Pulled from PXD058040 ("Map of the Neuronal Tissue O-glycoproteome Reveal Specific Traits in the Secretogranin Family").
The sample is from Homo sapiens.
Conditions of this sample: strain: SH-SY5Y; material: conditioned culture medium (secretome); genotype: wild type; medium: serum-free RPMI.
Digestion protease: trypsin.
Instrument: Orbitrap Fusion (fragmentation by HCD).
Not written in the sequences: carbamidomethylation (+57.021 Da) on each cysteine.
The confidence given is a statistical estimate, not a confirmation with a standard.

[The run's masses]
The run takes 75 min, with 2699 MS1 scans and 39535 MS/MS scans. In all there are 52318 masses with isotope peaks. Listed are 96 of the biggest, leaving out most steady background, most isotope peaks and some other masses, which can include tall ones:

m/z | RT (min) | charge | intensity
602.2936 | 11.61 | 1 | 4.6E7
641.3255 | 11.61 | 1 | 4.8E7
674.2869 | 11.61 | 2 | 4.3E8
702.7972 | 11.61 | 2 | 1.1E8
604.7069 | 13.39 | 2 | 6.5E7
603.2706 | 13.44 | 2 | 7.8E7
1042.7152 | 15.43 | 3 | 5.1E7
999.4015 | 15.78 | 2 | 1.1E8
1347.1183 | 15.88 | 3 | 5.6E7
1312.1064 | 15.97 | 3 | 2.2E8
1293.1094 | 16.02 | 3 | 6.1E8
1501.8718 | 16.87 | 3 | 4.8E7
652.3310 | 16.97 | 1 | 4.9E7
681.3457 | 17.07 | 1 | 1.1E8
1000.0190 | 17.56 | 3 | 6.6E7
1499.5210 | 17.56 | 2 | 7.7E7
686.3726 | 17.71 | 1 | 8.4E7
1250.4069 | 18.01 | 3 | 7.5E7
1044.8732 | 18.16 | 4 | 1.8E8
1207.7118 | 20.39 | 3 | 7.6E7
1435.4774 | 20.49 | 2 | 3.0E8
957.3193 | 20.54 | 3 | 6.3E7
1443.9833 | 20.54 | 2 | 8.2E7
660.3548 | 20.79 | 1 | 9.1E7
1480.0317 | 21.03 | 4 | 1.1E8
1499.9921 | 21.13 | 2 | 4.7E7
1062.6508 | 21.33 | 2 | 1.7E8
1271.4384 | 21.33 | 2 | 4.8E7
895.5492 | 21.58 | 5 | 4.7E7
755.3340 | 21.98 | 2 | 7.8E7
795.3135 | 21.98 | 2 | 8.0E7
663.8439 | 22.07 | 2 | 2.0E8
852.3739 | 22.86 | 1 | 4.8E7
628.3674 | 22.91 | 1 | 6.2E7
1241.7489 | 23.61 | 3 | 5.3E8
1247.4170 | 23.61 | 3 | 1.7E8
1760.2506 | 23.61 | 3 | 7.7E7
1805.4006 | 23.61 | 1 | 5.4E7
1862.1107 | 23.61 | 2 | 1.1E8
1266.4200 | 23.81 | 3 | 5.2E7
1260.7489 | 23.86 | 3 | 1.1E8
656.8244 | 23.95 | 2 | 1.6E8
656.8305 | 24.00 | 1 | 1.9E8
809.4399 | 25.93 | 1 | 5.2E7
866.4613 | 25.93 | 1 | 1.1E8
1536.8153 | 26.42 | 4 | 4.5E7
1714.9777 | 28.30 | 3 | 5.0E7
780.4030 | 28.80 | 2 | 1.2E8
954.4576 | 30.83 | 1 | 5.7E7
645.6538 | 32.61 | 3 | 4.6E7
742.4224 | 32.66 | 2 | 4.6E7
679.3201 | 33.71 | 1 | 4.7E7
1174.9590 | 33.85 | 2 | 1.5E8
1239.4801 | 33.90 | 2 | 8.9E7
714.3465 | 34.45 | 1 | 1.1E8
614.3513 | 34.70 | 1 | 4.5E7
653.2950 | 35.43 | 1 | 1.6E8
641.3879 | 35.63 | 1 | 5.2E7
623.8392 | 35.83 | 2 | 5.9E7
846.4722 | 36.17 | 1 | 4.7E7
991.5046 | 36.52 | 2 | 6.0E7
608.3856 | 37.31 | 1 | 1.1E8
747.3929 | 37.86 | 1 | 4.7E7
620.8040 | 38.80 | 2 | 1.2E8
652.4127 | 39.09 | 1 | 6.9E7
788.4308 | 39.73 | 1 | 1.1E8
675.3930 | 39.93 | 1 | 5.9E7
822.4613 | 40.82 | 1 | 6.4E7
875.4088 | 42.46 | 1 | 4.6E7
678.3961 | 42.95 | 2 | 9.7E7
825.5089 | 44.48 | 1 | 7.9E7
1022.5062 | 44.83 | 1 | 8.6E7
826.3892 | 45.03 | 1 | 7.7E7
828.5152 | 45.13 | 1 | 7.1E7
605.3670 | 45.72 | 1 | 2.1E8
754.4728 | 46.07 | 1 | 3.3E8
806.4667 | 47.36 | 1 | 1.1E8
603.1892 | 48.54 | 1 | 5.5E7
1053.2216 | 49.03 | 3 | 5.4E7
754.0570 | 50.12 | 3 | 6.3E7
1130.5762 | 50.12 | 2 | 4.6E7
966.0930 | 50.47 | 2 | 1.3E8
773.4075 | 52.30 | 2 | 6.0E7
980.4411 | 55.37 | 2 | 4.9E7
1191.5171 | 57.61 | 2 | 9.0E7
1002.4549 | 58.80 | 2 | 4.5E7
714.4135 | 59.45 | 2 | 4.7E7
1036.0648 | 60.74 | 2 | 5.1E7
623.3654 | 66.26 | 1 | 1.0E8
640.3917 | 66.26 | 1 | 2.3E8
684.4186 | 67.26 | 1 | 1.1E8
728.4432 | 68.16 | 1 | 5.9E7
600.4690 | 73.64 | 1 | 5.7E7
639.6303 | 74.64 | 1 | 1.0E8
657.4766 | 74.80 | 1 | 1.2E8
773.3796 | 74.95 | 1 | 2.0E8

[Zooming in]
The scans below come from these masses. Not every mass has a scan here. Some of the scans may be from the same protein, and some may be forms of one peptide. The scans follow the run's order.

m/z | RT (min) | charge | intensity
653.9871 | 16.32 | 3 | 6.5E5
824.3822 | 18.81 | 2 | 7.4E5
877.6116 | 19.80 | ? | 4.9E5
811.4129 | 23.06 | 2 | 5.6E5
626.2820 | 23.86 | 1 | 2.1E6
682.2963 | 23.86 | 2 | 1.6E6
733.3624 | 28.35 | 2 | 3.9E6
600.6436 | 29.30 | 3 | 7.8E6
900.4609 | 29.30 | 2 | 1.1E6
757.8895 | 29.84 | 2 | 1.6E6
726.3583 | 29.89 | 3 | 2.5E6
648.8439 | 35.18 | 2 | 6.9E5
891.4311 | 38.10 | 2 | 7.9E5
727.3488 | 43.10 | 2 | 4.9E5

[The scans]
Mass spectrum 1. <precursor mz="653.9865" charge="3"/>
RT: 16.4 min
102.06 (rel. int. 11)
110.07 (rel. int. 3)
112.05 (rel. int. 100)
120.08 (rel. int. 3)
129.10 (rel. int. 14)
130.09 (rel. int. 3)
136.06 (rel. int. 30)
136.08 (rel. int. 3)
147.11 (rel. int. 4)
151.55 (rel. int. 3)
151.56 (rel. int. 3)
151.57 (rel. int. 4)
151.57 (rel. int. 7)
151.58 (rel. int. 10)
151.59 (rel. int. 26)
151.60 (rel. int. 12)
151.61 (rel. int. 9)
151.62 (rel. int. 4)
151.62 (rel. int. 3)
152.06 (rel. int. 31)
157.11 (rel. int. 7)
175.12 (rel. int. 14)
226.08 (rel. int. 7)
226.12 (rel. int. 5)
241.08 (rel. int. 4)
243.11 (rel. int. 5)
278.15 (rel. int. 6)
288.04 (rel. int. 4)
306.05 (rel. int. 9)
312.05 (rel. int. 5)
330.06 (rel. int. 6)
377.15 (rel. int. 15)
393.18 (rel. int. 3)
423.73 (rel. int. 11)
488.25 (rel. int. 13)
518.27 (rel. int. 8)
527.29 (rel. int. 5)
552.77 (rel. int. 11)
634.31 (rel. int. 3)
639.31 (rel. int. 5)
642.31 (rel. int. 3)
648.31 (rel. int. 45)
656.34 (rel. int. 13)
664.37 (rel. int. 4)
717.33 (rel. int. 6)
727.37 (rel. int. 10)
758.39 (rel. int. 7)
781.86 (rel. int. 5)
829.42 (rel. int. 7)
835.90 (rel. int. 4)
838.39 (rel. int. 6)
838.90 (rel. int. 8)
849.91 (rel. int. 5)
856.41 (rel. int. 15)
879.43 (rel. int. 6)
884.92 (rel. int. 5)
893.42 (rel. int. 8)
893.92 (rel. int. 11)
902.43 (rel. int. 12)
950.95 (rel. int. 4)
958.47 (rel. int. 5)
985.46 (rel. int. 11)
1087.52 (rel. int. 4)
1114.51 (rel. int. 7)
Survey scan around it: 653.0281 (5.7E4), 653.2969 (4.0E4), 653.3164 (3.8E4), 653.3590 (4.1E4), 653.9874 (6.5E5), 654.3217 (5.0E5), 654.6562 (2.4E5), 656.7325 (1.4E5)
First choice: RQLEEAEEEATRANASR
P(correct): 99%
Protein: Myosin-10 (MYH10, P35580)
Marked peaks:
175.12  y1
518.27  y5
423.73  y8++
488.25  y9++
552.77  y10++
717.33  y13++
781.86  y14++
838.39  y15++
902.43  y16++
527.29  b4
656.34  b5
727.37  b6
856.41  b7
985.46  b8
1114.51  b9
849.91  b15++
893.42  b16++
157.11  y1-H2O
758.39  y7-NH3
829.42  y8-NH3
958.47  y9-NH3
1087.52  y10-NH3
893.92  y16-NH3++
639.31  b5-NH3
648.31  precursor-NH3+++
102.06  imm E
838.90  y15++ isotope

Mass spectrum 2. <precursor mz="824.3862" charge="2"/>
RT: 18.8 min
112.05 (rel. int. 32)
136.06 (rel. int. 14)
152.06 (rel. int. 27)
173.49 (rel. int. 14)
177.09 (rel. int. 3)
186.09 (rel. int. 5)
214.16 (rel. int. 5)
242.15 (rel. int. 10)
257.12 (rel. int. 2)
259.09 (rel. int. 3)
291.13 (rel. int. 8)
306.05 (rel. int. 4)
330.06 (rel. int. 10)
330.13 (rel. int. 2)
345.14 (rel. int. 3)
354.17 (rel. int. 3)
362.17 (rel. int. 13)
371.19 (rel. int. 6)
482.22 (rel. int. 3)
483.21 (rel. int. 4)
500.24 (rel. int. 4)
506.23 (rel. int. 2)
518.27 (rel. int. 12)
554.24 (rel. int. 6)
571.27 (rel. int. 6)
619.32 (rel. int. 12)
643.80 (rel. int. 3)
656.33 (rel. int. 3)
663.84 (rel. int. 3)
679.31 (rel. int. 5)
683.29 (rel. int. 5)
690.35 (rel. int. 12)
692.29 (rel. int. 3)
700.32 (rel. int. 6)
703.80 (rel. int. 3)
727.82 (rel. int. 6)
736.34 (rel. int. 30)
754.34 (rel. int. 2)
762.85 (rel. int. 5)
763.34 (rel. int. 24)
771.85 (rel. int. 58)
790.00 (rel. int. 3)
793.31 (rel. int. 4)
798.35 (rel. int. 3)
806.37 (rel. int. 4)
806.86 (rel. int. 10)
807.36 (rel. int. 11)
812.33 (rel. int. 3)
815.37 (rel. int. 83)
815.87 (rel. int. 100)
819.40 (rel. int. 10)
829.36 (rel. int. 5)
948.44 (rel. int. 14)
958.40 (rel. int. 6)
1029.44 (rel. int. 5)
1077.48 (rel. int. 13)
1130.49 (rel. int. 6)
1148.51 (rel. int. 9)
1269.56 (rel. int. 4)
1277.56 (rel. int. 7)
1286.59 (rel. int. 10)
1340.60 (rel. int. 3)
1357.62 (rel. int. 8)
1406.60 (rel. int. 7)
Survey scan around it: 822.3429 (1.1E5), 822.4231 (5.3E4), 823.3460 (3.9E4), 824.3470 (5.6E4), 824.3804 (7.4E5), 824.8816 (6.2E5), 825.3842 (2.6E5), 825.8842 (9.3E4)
First choice: QLEEAEEEATRANAS
P(correct): 90%
Protein: Myosin-10 (MYH10, P35580)
Marked peaks:
177.09  y2
291.13  y3
362.17  y4
518.27  y5
619.32  y6
690.35  y7
819.40  y8
948.44  y9
1077.48  y10
1148.51  y11
1277.56  y12
1406.60  y13
703.80  y13++
242.15  b2
371.19  b3
500.24  b4
571.27  b5
700.32  b6
829.36  b7
958.40  b8
1029.44  b9
1130.49  b10
1286.59  b11
643.80  b11++
1357.62  b12
679.31  b12++
736.34  b13++
771.85  b14++
345.14  y4-NH3
354.17  b3-NH3
482.22  b4-H2O
483.21  b4-NH3
554.24  b5-NH3
683.29  b6-NH3
812.33  b7-NH3
1269.56  b11-NH3
1340.60  b12-NH3
727.82  b13-NH3++
762.85  b14-H2O++
763.34  b14-NH3++
214.16  a2
815.37  precursor-H2O++
815.87  precursor-NH3++
186.09  int. AN
257.12  int. ANA
259.09  int. EE
330.13  int. EEA

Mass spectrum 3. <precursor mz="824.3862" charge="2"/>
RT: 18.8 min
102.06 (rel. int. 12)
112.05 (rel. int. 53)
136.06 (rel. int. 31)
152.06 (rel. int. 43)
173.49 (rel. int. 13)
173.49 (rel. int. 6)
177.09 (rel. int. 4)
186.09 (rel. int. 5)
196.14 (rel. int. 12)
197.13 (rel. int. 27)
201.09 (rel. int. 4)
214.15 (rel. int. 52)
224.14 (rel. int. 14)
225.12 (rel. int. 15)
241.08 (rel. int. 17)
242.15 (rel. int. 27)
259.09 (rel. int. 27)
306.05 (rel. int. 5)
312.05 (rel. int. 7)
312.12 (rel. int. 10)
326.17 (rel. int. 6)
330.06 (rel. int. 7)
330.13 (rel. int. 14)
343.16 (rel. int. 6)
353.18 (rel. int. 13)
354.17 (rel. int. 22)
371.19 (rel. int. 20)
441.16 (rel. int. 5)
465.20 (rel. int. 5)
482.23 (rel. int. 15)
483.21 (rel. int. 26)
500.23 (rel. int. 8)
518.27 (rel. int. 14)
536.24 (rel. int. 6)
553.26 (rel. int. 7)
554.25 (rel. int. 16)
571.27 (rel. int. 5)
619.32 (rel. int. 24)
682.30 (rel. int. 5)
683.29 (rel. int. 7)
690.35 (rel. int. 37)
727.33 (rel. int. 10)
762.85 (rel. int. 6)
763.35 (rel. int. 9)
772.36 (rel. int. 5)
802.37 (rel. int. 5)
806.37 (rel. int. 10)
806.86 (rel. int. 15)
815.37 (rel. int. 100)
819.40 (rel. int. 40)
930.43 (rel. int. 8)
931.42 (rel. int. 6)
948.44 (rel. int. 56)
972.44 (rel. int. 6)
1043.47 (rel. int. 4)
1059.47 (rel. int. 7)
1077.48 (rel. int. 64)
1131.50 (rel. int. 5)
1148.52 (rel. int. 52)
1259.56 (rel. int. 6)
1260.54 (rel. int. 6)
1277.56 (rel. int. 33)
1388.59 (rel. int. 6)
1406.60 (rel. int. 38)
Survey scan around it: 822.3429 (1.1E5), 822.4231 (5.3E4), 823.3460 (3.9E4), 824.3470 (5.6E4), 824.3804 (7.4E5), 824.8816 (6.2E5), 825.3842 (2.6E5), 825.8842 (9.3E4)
The same precursor as scan 2 and at about the same time. The peaks in common include scan 2's y6, y7, y8, y9, y10, y11, y12 and y13.
First choice: QLEEAEEEATRANAS
P(correct): 90%
Protein: Myosin-10 (MYH10, P35580)
Marked peaks:
177.09  y2
518.27  y5
619.32  y6
690.35  y7
819.40  y8
948.44  y9
1077.48  y10
1148.52  y11
1277.56  y12
1406.60  y13
242.15  b2
371.19  b3
500.23  b4
571.27  b5
802.37  y8-NH3
930.43  y9-H2O
1059.47  y10-H2O
1259.56  y12-H2O
1260.54  y12-NH3
1388.59  y13-H2O
224.14  b2-H2O
225.12  b2-NH3
353.18  b3-H2O
354.17  b3-NH3
482.23  b4-H2O
483.21  b4-NH3
553.26  b5-H2O
554.25  b5-NH3
682.30  b6-H2O
683.29  b6-NH3
727.33  b13-H2O++
762.85  b14-H2O++
763.35  b14-NH3++
214.15  a2
815.37  precursor-H2O++
186.09  int. AN
201.09  int. EA
241.08  int. EE-H2O
259.09  int. EE
312.12  int. EEA-H2O
330.13  int. EEA
102.06  imm E

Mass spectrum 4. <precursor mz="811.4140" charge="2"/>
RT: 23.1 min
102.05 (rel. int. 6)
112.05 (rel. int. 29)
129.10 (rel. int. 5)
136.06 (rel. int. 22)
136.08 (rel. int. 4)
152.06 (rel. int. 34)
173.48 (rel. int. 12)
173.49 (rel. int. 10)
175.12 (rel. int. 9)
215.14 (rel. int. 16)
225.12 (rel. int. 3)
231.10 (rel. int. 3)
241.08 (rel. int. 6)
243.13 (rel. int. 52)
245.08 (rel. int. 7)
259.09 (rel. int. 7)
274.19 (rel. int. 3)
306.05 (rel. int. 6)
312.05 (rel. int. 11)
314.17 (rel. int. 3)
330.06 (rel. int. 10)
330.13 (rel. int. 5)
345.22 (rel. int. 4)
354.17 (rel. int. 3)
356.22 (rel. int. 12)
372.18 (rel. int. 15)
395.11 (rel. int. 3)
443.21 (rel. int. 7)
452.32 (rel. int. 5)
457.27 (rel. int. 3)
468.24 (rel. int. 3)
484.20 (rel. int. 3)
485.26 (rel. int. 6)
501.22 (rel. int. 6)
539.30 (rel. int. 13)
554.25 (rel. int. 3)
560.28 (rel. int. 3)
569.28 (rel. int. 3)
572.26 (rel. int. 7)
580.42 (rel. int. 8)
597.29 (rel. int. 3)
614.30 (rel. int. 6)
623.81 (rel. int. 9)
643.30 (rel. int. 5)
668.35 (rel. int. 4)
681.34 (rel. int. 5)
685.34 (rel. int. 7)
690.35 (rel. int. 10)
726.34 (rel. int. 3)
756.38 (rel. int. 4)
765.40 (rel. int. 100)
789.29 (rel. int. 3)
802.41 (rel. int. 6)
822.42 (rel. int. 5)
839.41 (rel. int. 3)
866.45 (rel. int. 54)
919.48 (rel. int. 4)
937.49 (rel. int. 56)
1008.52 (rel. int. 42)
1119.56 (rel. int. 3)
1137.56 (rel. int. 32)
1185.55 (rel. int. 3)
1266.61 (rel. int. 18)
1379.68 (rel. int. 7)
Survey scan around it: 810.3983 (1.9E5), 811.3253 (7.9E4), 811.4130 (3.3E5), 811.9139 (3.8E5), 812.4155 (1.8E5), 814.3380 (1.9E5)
First choice: LELEEAATPEGHAVR
P(correct): 99%
Protein: Laminin subunit alpha-5 (LAMA5, O15230)
Marked peaks:
175.12  y1
274.19  y2
345.22  y3
539.30  y5
668.35  y6
765.40  y7
866.45  y8
937.49  y9
1008.52  y10
1137.56  y11
569.28  y11++
1266.61  y12
1379.68  y13
690.35  y13++
243.13  b2
356.22  b3
485.26  b4
614.30  b5
685.34  b6
756.38  b7
919.48  y9-H2O
1119.56  y11-H2O
560.28  y11-H2O++
681.34  y13-H2O++
225.12  b2-H2O
839.41  b8-H2O
215.14  a2
457.27  a4
802.41  precursor-H2O++
231.10  int. EE-CO
241.08  int. EE-H2O
259.09  int. EE
330.13  int. EEA
354.17  int. ELE-H2O
372.18  int. ELE
443.21  int. LEEA
501.22  int. ELEE
102.05  imm E

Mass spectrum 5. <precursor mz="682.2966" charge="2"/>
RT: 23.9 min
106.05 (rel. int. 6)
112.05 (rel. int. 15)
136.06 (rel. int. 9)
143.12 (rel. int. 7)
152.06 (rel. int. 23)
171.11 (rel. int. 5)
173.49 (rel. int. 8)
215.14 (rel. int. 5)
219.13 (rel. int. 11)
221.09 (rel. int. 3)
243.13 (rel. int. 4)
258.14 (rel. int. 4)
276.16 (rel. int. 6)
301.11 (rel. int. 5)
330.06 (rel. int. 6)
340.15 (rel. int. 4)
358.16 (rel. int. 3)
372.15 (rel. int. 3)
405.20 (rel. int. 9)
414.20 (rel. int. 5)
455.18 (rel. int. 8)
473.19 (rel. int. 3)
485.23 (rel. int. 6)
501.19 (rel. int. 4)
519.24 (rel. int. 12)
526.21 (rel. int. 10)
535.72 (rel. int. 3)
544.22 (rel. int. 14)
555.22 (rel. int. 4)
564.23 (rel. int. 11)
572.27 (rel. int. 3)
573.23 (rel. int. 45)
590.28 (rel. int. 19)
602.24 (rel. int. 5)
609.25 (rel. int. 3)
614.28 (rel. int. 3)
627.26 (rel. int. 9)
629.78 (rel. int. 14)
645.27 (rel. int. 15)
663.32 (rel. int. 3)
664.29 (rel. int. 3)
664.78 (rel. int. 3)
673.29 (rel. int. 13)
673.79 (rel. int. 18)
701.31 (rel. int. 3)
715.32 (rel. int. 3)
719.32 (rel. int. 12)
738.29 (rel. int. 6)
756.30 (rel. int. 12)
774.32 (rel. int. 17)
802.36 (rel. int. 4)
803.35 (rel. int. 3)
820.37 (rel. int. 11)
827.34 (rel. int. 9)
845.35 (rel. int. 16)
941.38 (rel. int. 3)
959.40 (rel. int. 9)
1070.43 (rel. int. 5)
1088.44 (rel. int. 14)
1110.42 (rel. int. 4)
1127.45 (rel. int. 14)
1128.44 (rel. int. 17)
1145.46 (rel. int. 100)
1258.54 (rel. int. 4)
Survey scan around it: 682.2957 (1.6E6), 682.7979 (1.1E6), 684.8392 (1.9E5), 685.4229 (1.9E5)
First choice: ELDDATEANEGLS
P(correct): 99%
Protein: Myosin-10 (MYH10, P35580)
Marked peaks:
106.05  y1
219.13  y2
276.16  y3
405.20  y4
519.24  y5
590.28  y6
719.32  y7
820.37  y8
243.13  b2
358.16  b3
473.19  b4
544.22  b5
645.27  b6
774.32  b7
845.35  b8
959.40  b9
1088.44  b10
1145.46  b11
1258.54  b12
258.14  y3-H2O
572.27  y6-H2O
701.31  y7-H2O
802.36  y8-H2O
803.35  y8-NH3
340.15  b3-H2O
455.18  b4-H2O
526.21  b5-H2O
627.26  b6-H2O
756.30  b7-H2O
827.34  b8-H2O
1070.43  b10-H2O
1127.45  b11-H2O
1128.44  b11-NH3
215.14  a2
673.29  precursor-H2O++
673.79  precursor-NH3++
143.12  int. GL-CO
171.11  int. GL
301.11  int. NEG
372.15  int. ANEG
414.20  int. NEGL

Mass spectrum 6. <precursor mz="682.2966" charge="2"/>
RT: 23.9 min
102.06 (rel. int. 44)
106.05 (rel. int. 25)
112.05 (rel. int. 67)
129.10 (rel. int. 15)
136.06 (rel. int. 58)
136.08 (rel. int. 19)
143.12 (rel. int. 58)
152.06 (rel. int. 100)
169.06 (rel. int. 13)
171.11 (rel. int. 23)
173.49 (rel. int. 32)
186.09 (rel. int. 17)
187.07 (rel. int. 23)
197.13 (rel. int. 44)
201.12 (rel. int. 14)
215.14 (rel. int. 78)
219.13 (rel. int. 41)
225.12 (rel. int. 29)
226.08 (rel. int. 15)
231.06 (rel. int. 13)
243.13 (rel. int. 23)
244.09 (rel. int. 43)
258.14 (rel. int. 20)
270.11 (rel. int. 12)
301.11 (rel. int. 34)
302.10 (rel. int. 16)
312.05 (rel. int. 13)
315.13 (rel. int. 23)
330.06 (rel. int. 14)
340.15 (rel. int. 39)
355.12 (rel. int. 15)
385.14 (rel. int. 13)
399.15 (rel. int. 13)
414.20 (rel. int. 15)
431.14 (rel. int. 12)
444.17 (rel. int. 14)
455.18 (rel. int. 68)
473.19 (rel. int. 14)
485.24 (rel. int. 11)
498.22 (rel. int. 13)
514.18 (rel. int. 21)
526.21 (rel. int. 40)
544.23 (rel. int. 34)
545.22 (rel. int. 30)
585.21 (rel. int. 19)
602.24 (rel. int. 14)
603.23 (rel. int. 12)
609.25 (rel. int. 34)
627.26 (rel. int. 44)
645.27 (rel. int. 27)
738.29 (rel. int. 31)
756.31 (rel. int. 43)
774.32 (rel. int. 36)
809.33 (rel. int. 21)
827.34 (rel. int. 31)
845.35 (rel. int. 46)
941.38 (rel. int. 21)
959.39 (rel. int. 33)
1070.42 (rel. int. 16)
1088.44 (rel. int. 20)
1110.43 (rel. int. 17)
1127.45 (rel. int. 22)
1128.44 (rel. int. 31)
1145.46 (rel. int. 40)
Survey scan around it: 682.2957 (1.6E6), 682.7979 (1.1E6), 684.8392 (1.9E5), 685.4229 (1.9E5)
Same precursor as scan 5 and at about the same time. Recurring here: that scan's b6, b7, b8, b9, b10, b11, y1 and y2.
First choice: ELDDATEANEGLS
P(correct): 99%
Protein: Myosin-10 (MYH10, P35580)
Marked peaks:
106.05  y1
219.13  y2
243.13  b2
473.19  b4
544.23  b5
645.27  b6
774.32  b7
845.35  b8
959.39  b9
1088.44  b10
1145.46  b11
201.12  y2-H2O
258.14  y3-H2O
225.12  b2-H2O
340.15  b3-H2O
455.18  b4-H2O
526.21  b5-H2O
627.26  b6-H2O
756.31  b7-H2O
827.34  b8-H2O
941.38  b9-H2O
1070.42  b10-H2O
1127.45  b11-H2O
1128.44  b11-NH3
102.06  a1
215.14  a2
143.12  int. GL-CO
171.11  int. GL
186.09  int. AN
187.07  int. DA
226.08  int. NE-H2O
231.06  int. DD
244.09  int. NE
301.11  int. NEG
302.10  int. DDA
315.13  int. EAN
414.20  int. NEGL
444.17  int. EANE

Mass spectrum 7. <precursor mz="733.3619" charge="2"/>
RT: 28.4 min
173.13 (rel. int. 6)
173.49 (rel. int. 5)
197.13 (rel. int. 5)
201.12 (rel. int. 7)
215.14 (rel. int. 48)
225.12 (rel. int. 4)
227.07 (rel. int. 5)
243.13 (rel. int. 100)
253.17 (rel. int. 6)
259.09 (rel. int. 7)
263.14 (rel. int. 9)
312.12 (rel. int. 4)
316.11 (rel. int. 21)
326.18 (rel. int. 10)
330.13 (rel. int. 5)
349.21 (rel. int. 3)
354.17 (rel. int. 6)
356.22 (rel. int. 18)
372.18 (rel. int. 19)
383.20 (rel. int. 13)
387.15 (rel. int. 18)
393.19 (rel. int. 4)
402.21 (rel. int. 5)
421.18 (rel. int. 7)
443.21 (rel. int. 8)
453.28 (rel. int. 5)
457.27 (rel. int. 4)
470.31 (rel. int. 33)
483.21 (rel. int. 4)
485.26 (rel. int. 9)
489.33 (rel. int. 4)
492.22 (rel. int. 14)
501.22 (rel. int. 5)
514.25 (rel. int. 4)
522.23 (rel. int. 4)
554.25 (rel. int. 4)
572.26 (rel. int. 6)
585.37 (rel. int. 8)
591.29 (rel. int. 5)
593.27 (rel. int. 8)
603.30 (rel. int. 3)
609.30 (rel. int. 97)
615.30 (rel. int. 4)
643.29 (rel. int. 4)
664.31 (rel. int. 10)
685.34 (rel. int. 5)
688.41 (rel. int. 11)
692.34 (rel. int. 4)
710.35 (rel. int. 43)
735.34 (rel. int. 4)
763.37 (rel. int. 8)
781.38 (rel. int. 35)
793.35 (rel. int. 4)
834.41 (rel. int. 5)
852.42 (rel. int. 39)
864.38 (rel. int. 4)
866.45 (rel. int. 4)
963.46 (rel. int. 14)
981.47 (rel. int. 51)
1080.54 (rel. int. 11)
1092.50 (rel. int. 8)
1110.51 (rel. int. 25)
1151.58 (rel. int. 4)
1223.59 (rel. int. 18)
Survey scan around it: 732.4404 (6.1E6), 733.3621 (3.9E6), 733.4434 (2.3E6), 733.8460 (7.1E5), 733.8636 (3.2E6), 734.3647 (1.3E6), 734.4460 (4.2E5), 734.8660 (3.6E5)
Against scan 4, this peptide measures about 156.10 Da lighter. Recurring here: that scan's b2, b3, b4 and b6. Shifted by that mass: that scan's y5 to 383.20 (y4 here), y7 to 609.30 (y6 here), y8 to 710.35 (y7 here), y9 to 781.38 (y8 here), y10 to 852.42 (y9 here).
First choice: LELEEAATPEGHAV
P(correct): 99%
Protein: Laminin subunit alpha-5 (LAMA5, O15230)
Marked peaks:
326.18  y3
383.20  y4
609.30  y6
710.35  y7
781.38  y8
852.42  y9
981.47  y10
1110.51  y11
1223.59  y12
243.13  b2
356.22  b3
485.26  b4
685.34  b6
591.29  y6-H2O
692.34  y7-H2O
763.37  y8-H2O
834.41  y9-H2O
963.46  y10-H2O
1092.50  y11-H2O
603.30  y12-H2O++
225.12  b2-H2O
215.14  a2
457.27  a4
259.09  int. EE
312.12  int. EEA-H2O
330.13  int. EEA
354.17  int. ELE-H2O
372.18  int. ELE
421.18  int. PEGH
443.21  int. LEEA
492.22  int. PEGHA
501.22  int. ELEE

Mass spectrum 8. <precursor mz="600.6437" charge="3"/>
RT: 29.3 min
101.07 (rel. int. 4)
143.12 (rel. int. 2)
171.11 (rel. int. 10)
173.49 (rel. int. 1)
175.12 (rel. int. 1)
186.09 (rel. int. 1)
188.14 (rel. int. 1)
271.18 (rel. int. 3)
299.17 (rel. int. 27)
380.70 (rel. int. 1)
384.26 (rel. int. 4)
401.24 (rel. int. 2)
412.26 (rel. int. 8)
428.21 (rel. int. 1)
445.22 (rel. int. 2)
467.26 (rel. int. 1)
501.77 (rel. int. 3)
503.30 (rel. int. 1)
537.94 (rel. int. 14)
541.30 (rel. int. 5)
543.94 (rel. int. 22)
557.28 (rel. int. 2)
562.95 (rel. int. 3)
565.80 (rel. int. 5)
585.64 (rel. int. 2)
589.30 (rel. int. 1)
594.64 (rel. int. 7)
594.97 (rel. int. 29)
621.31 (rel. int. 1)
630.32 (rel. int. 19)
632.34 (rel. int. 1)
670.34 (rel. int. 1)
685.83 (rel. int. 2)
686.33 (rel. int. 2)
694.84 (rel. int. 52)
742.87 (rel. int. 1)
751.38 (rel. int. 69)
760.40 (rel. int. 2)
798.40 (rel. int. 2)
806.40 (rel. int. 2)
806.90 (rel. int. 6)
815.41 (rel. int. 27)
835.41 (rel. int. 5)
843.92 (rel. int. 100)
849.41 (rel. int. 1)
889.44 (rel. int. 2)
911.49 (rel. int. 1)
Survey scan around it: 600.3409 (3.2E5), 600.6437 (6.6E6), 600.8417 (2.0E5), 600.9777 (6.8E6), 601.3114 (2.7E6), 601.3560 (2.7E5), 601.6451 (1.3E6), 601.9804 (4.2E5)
First choice: IGQLEEQLEQEAKER
P(correct): 99%
Protein: Myosin-10 (MYH10, P35580)
Marked peaks:
175.12  y1
503.30  y4
632.34  y5
760.40  y6
380.70  y6++
889.44  y7
445.22  y7++
501.77  y8++
565.80  y9++
630.32  y10++
694.84  y11++
751.38  y12++
815.41  y13++
543.94  y13+++
843.92  y14++
562.95  y14+++
171.11  b2
299.17  b3
412.26  b4
541.30  b5
670.34  b6
798.40  b7
911.49  b8
557.28  y9-NH3++
621.31  y10-H2O++
685.83  y11-H2O++
742.87  y12-NH3++
806.40  y13-H2O++
806.90  y13-NH3++
835.41  y14-NH3++
143.12  a2
271.18  a3
384.26  a4
594.64  precursor-H2O+++
594.97  precursor-NH3+++
186.09  int. GQ
428.21  int. GQLE
101.07  imm Q
686.33  y11-H2O++ isotope

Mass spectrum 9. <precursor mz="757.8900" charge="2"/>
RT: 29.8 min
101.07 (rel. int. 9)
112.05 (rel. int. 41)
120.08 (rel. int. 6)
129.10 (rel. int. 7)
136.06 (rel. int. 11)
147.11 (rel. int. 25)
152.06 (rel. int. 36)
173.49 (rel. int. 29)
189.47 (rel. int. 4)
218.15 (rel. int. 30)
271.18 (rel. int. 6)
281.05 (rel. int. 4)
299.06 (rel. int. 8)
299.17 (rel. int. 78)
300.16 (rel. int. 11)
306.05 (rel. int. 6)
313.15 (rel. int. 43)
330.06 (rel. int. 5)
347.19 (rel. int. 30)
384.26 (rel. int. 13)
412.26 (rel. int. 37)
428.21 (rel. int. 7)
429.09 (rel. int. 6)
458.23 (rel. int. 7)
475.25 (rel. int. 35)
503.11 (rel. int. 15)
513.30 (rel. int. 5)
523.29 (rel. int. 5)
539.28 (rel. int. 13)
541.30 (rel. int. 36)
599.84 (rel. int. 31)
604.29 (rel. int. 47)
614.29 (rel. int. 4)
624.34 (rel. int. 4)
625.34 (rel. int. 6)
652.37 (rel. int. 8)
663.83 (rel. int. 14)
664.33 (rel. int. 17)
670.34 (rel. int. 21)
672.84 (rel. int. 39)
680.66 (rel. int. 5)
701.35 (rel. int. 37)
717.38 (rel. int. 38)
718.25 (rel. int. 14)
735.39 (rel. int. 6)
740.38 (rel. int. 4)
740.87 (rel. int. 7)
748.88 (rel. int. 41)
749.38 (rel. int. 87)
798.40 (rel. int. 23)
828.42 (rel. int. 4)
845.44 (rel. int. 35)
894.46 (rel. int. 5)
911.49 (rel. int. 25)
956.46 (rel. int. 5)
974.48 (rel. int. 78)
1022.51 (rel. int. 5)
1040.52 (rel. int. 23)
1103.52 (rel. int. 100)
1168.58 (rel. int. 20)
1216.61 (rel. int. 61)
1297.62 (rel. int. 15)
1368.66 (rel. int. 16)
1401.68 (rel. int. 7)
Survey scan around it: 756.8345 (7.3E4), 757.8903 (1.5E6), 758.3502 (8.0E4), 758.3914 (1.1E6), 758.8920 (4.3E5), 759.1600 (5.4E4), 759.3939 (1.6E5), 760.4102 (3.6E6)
Against scan 8, this peptide measures about 285.14 Da lighter. Recurring here: that scan's b3, b4, b5, b6, b7 and b8. Moved by the same mass, divided by the ion's charge: scan 8's y4 to 218.15 (y2 here), y5 to 347.19 (y3 here), y6 to 475.25 (y4 here), y7 to 604.29 (y5 here), y13++ to 672.84 (y11++ here).
First choice: IGQLEEQLEQEAK
P(correct): 99%
Protein: Myosin-10 (MYH10, P35580)
Marked peaks:
147.11  y1
218.15  y2
347.19  y3
475.25  y4
604.29  y5
717.38  y6
845.44  y7
974.48  y8
1103.52  y9
1216.61  y10
672.84  y11++
1401.68  y12
701.35  y12++
299.17  b3
412.26  b4
541.30  b5
670.34  b6
798.40  b7
911.49  b8
1040.52  b9
1168.58  b10
1297.62  b11
1368.66  b12
129.10  y1-H2O
458.23  y4-NH3
956.46  y8-H2O
663.83  y11-H2O++
523.29  b5-H2O
894.46  b8-NH3
1022.51  b9-H2O
271.18  a3
384.26  a4
513.30  a5
748.88  precursor-H2O++
749.38  precursor-NH3++
428.21  int. GQLE
101.07  imm Q
664.33  y11-H2O++ isotope

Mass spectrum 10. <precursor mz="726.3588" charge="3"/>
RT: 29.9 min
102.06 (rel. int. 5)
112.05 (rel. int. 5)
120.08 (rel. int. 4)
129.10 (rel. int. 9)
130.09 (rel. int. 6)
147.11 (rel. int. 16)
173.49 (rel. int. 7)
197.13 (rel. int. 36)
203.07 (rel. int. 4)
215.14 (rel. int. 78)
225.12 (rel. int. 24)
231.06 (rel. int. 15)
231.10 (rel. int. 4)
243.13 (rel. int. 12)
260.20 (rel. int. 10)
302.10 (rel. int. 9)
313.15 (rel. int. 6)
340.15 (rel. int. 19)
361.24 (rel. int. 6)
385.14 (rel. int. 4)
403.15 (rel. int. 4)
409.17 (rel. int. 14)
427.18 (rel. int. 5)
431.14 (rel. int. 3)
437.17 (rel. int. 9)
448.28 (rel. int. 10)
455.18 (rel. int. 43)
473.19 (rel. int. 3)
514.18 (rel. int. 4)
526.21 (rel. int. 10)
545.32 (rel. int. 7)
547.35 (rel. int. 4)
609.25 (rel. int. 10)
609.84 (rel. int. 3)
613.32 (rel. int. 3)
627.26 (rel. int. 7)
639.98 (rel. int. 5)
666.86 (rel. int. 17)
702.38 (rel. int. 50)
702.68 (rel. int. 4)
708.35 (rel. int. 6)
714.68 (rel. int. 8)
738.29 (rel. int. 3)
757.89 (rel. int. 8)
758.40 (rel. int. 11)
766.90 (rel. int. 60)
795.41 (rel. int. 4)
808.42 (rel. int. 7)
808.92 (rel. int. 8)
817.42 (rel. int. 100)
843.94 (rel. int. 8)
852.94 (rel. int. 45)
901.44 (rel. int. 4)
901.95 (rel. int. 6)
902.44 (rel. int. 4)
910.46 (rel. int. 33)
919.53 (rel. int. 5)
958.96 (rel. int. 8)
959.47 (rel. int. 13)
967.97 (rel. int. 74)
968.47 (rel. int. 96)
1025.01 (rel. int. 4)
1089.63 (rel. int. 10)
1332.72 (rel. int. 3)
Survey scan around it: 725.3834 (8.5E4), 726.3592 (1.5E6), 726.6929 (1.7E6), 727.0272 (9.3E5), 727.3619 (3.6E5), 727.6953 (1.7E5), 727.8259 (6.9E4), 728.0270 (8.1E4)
Against scan 5, the neutral mass is about 813.48 Da heavier. Recurring here: that scan's b2 and b4. Moved by the same mass: scan 5's y1 to 919.53 (y8 here), y3 to 1089.63 (y10 here), y5 to 1332.72 (y12 here).
First choice: ELDDATEANEGLSREVSTLK
P(correct): 99%
Protein: Myosin-10 (MYH10, P35580)
Marked peaks:
147.11  y1
260.20  y2
361.24  y3
448.28  y4
547.35  y5
919.53  y8
1089.63  y10
545.32  y10++
609.84  y11++
1332.72  y12
666.86  y12++
702.38  y13++
766.90  y14++
817.42  y15++
852.94  y16++
910.46  y17++
967.97  y18++
243.13  b2
473.19  b4
129.10  y1-H2O
130.09  y1-NH3
757.89  y14-H2O++
808.42  y15-H2O++
808.92  y15-NH3++
843.94  y16-H2O++
901.44  y17-H2O++
901.95  y17-NH3++
958.96  y18-H2O++
225.12  b2-H2O
340.15  b3-H2O
455.18  b4-H2O
526.21  b5-H2O
627.26  b6-H2O
102.06  a1
215.14  a2
203.07  int. DD-CO
231.06  int. DD
231.10  int. TE
302.10  int. DDA
403.15  int. DDAT
758.40  y14-H2O++ isotope
959.47  y18-H2O++ isotope
968.47  y18++ isotope

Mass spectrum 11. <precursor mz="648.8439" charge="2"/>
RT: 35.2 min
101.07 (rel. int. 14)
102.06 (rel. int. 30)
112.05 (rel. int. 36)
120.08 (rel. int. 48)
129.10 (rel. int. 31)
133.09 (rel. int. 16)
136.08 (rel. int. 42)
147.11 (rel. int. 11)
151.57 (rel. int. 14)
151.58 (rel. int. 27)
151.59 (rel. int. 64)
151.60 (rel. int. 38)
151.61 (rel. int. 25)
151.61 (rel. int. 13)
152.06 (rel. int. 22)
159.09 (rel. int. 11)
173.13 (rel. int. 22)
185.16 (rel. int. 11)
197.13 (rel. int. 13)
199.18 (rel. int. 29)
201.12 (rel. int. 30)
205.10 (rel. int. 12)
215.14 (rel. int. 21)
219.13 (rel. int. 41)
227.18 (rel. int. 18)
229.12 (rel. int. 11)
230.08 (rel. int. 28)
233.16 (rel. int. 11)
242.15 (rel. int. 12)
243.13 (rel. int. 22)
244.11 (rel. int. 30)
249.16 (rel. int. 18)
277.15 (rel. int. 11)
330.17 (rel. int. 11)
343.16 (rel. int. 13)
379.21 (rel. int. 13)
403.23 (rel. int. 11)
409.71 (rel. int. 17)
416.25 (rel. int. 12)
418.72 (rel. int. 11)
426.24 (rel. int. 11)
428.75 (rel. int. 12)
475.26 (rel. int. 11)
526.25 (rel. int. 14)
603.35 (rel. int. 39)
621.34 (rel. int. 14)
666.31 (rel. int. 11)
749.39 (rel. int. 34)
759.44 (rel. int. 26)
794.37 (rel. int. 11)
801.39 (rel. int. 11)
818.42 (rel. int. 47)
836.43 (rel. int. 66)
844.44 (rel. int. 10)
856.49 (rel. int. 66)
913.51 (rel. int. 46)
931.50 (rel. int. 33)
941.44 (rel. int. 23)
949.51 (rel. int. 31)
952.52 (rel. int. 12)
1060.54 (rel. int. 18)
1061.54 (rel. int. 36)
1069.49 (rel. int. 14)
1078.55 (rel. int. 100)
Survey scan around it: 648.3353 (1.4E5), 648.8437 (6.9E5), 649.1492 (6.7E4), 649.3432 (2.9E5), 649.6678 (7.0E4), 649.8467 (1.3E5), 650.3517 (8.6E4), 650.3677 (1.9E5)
First choice: QLHLEGASLELS
P(correct): 99%
Protein: Myosin-10 (MYH10, P35580)
Marked peaks:
219.13  y2
242.15  b2
379.21  b3
621.34  b5
749.39  b7
836.43  b8
418.72  b8++
949.51  b9
475.26  b9++
1078.55  b10
201.12  y2-H2O
330.17  y3-H2O
818.42  b8-H2O
409.71  b8-H2O++
931.50  b9-H2O
1060.54  b10-H2O
1061.54  b10-NH3
101.07  a1
102.06  imm E

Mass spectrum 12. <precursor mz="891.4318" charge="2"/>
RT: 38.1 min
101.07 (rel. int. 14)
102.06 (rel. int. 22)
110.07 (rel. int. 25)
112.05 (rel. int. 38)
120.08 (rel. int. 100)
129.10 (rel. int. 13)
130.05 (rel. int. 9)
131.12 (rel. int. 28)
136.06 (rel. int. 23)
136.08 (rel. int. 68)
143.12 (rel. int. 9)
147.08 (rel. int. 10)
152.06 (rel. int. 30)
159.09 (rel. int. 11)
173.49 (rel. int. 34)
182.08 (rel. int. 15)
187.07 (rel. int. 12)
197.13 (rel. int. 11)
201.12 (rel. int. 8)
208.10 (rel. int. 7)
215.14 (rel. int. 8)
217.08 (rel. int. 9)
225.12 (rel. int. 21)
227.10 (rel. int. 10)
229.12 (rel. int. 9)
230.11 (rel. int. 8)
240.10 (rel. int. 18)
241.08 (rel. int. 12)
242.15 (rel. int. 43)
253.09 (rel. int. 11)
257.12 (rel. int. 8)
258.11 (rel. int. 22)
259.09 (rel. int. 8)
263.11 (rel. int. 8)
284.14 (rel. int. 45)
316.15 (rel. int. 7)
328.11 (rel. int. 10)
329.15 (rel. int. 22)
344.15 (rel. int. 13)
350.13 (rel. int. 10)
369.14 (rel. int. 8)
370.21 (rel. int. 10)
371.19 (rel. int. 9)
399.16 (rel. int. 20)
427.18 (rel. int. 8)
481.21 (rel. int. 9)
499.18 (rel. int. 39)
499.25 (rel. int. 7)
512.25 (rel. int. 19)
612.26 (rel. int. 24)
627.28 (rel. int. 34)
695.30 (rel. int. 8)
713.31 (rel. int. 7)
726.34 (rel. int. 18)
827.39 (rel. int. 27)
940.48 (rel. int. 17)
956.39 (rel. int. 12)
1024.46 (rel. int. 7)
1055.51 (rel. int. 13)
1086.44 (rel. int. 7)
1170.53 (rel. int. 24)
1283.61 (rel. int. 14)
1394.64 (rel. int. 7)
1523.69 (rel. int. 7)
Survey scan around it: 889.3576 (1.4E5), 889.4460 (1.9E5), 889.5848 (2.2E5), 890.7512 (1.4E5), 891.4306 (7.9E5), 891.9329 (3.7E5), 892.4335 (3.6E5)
First choice: LQQELDDLTVDLDHQ
P(correct): 99%
Protein: Myosin-10 (MYH10, P35580)
Marked peaks:
147.08  y1
284.14  y2
399.16  y3
512.25  y4
627.28  y5
726.34  y6
827.39  y7
940.48  y8
1055.51  y9
1170.53  y10
1283.61  y11
242.15  b2
370.21  b3
499.25  b4
130.05  y1-NH3
1394.64  y12-H2O
1523.69  y13-NH3
225.12  b2-NH3
316.15  int. TVD
344.15  int. LDD
371.19  int. QEL
481.21  int. DLDH
101.07  imm Q
102.06  imm E
110.07  imm H

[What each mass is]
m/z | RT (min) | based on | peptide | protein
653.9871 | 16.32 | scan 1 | RQLEEAEEEATRANASR | MYH10
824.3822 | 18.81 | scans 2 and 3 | QLEEAEEEATRANAS | MYH10
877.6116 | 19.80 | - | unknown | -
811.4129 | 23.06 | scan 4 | LELEEAATPEGHAVR | LAMA5
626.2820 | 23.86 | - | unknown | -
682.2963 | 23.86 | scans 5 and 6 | ELDDATEANEGLS | MYH10
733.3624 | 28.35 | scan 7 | LELEEAATPEGHAV | LAMA5
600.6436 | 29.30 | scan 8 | IGQLEEQLEQEAKER | MYH10
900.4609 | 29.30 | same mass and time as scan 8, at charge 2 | IGQLEEQLEQEAKER | MYH10
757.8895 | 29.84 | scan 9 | IGQLEEQLEQEAK | MYH10
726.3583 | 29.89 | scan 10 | ELDDATEANEGLSREVSTLK | MYH10
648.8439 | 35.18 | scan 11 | QLHLEGASLELS | MYH10
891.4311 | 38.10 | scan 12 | LQQELDDLTVDLDHQ | MYH10
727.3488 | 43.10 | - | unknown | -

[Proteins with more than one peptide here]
- Scans 1, 2, 3, 5, 6, 8, 9, 10, 11 and 12: 8 peptides of Myosin-10 (MYH10, P35580). These scans cover residues 1425-1439, 1823-1837, 1884-1900, 1906-1925 and 1945-1956 of its 1976 residues.
- Scans 4 and 7: 2 peptides of Laminin subunit alpha-5 (LAMA5, O15230). These scans cover residues 876-890 of its 3695 residues.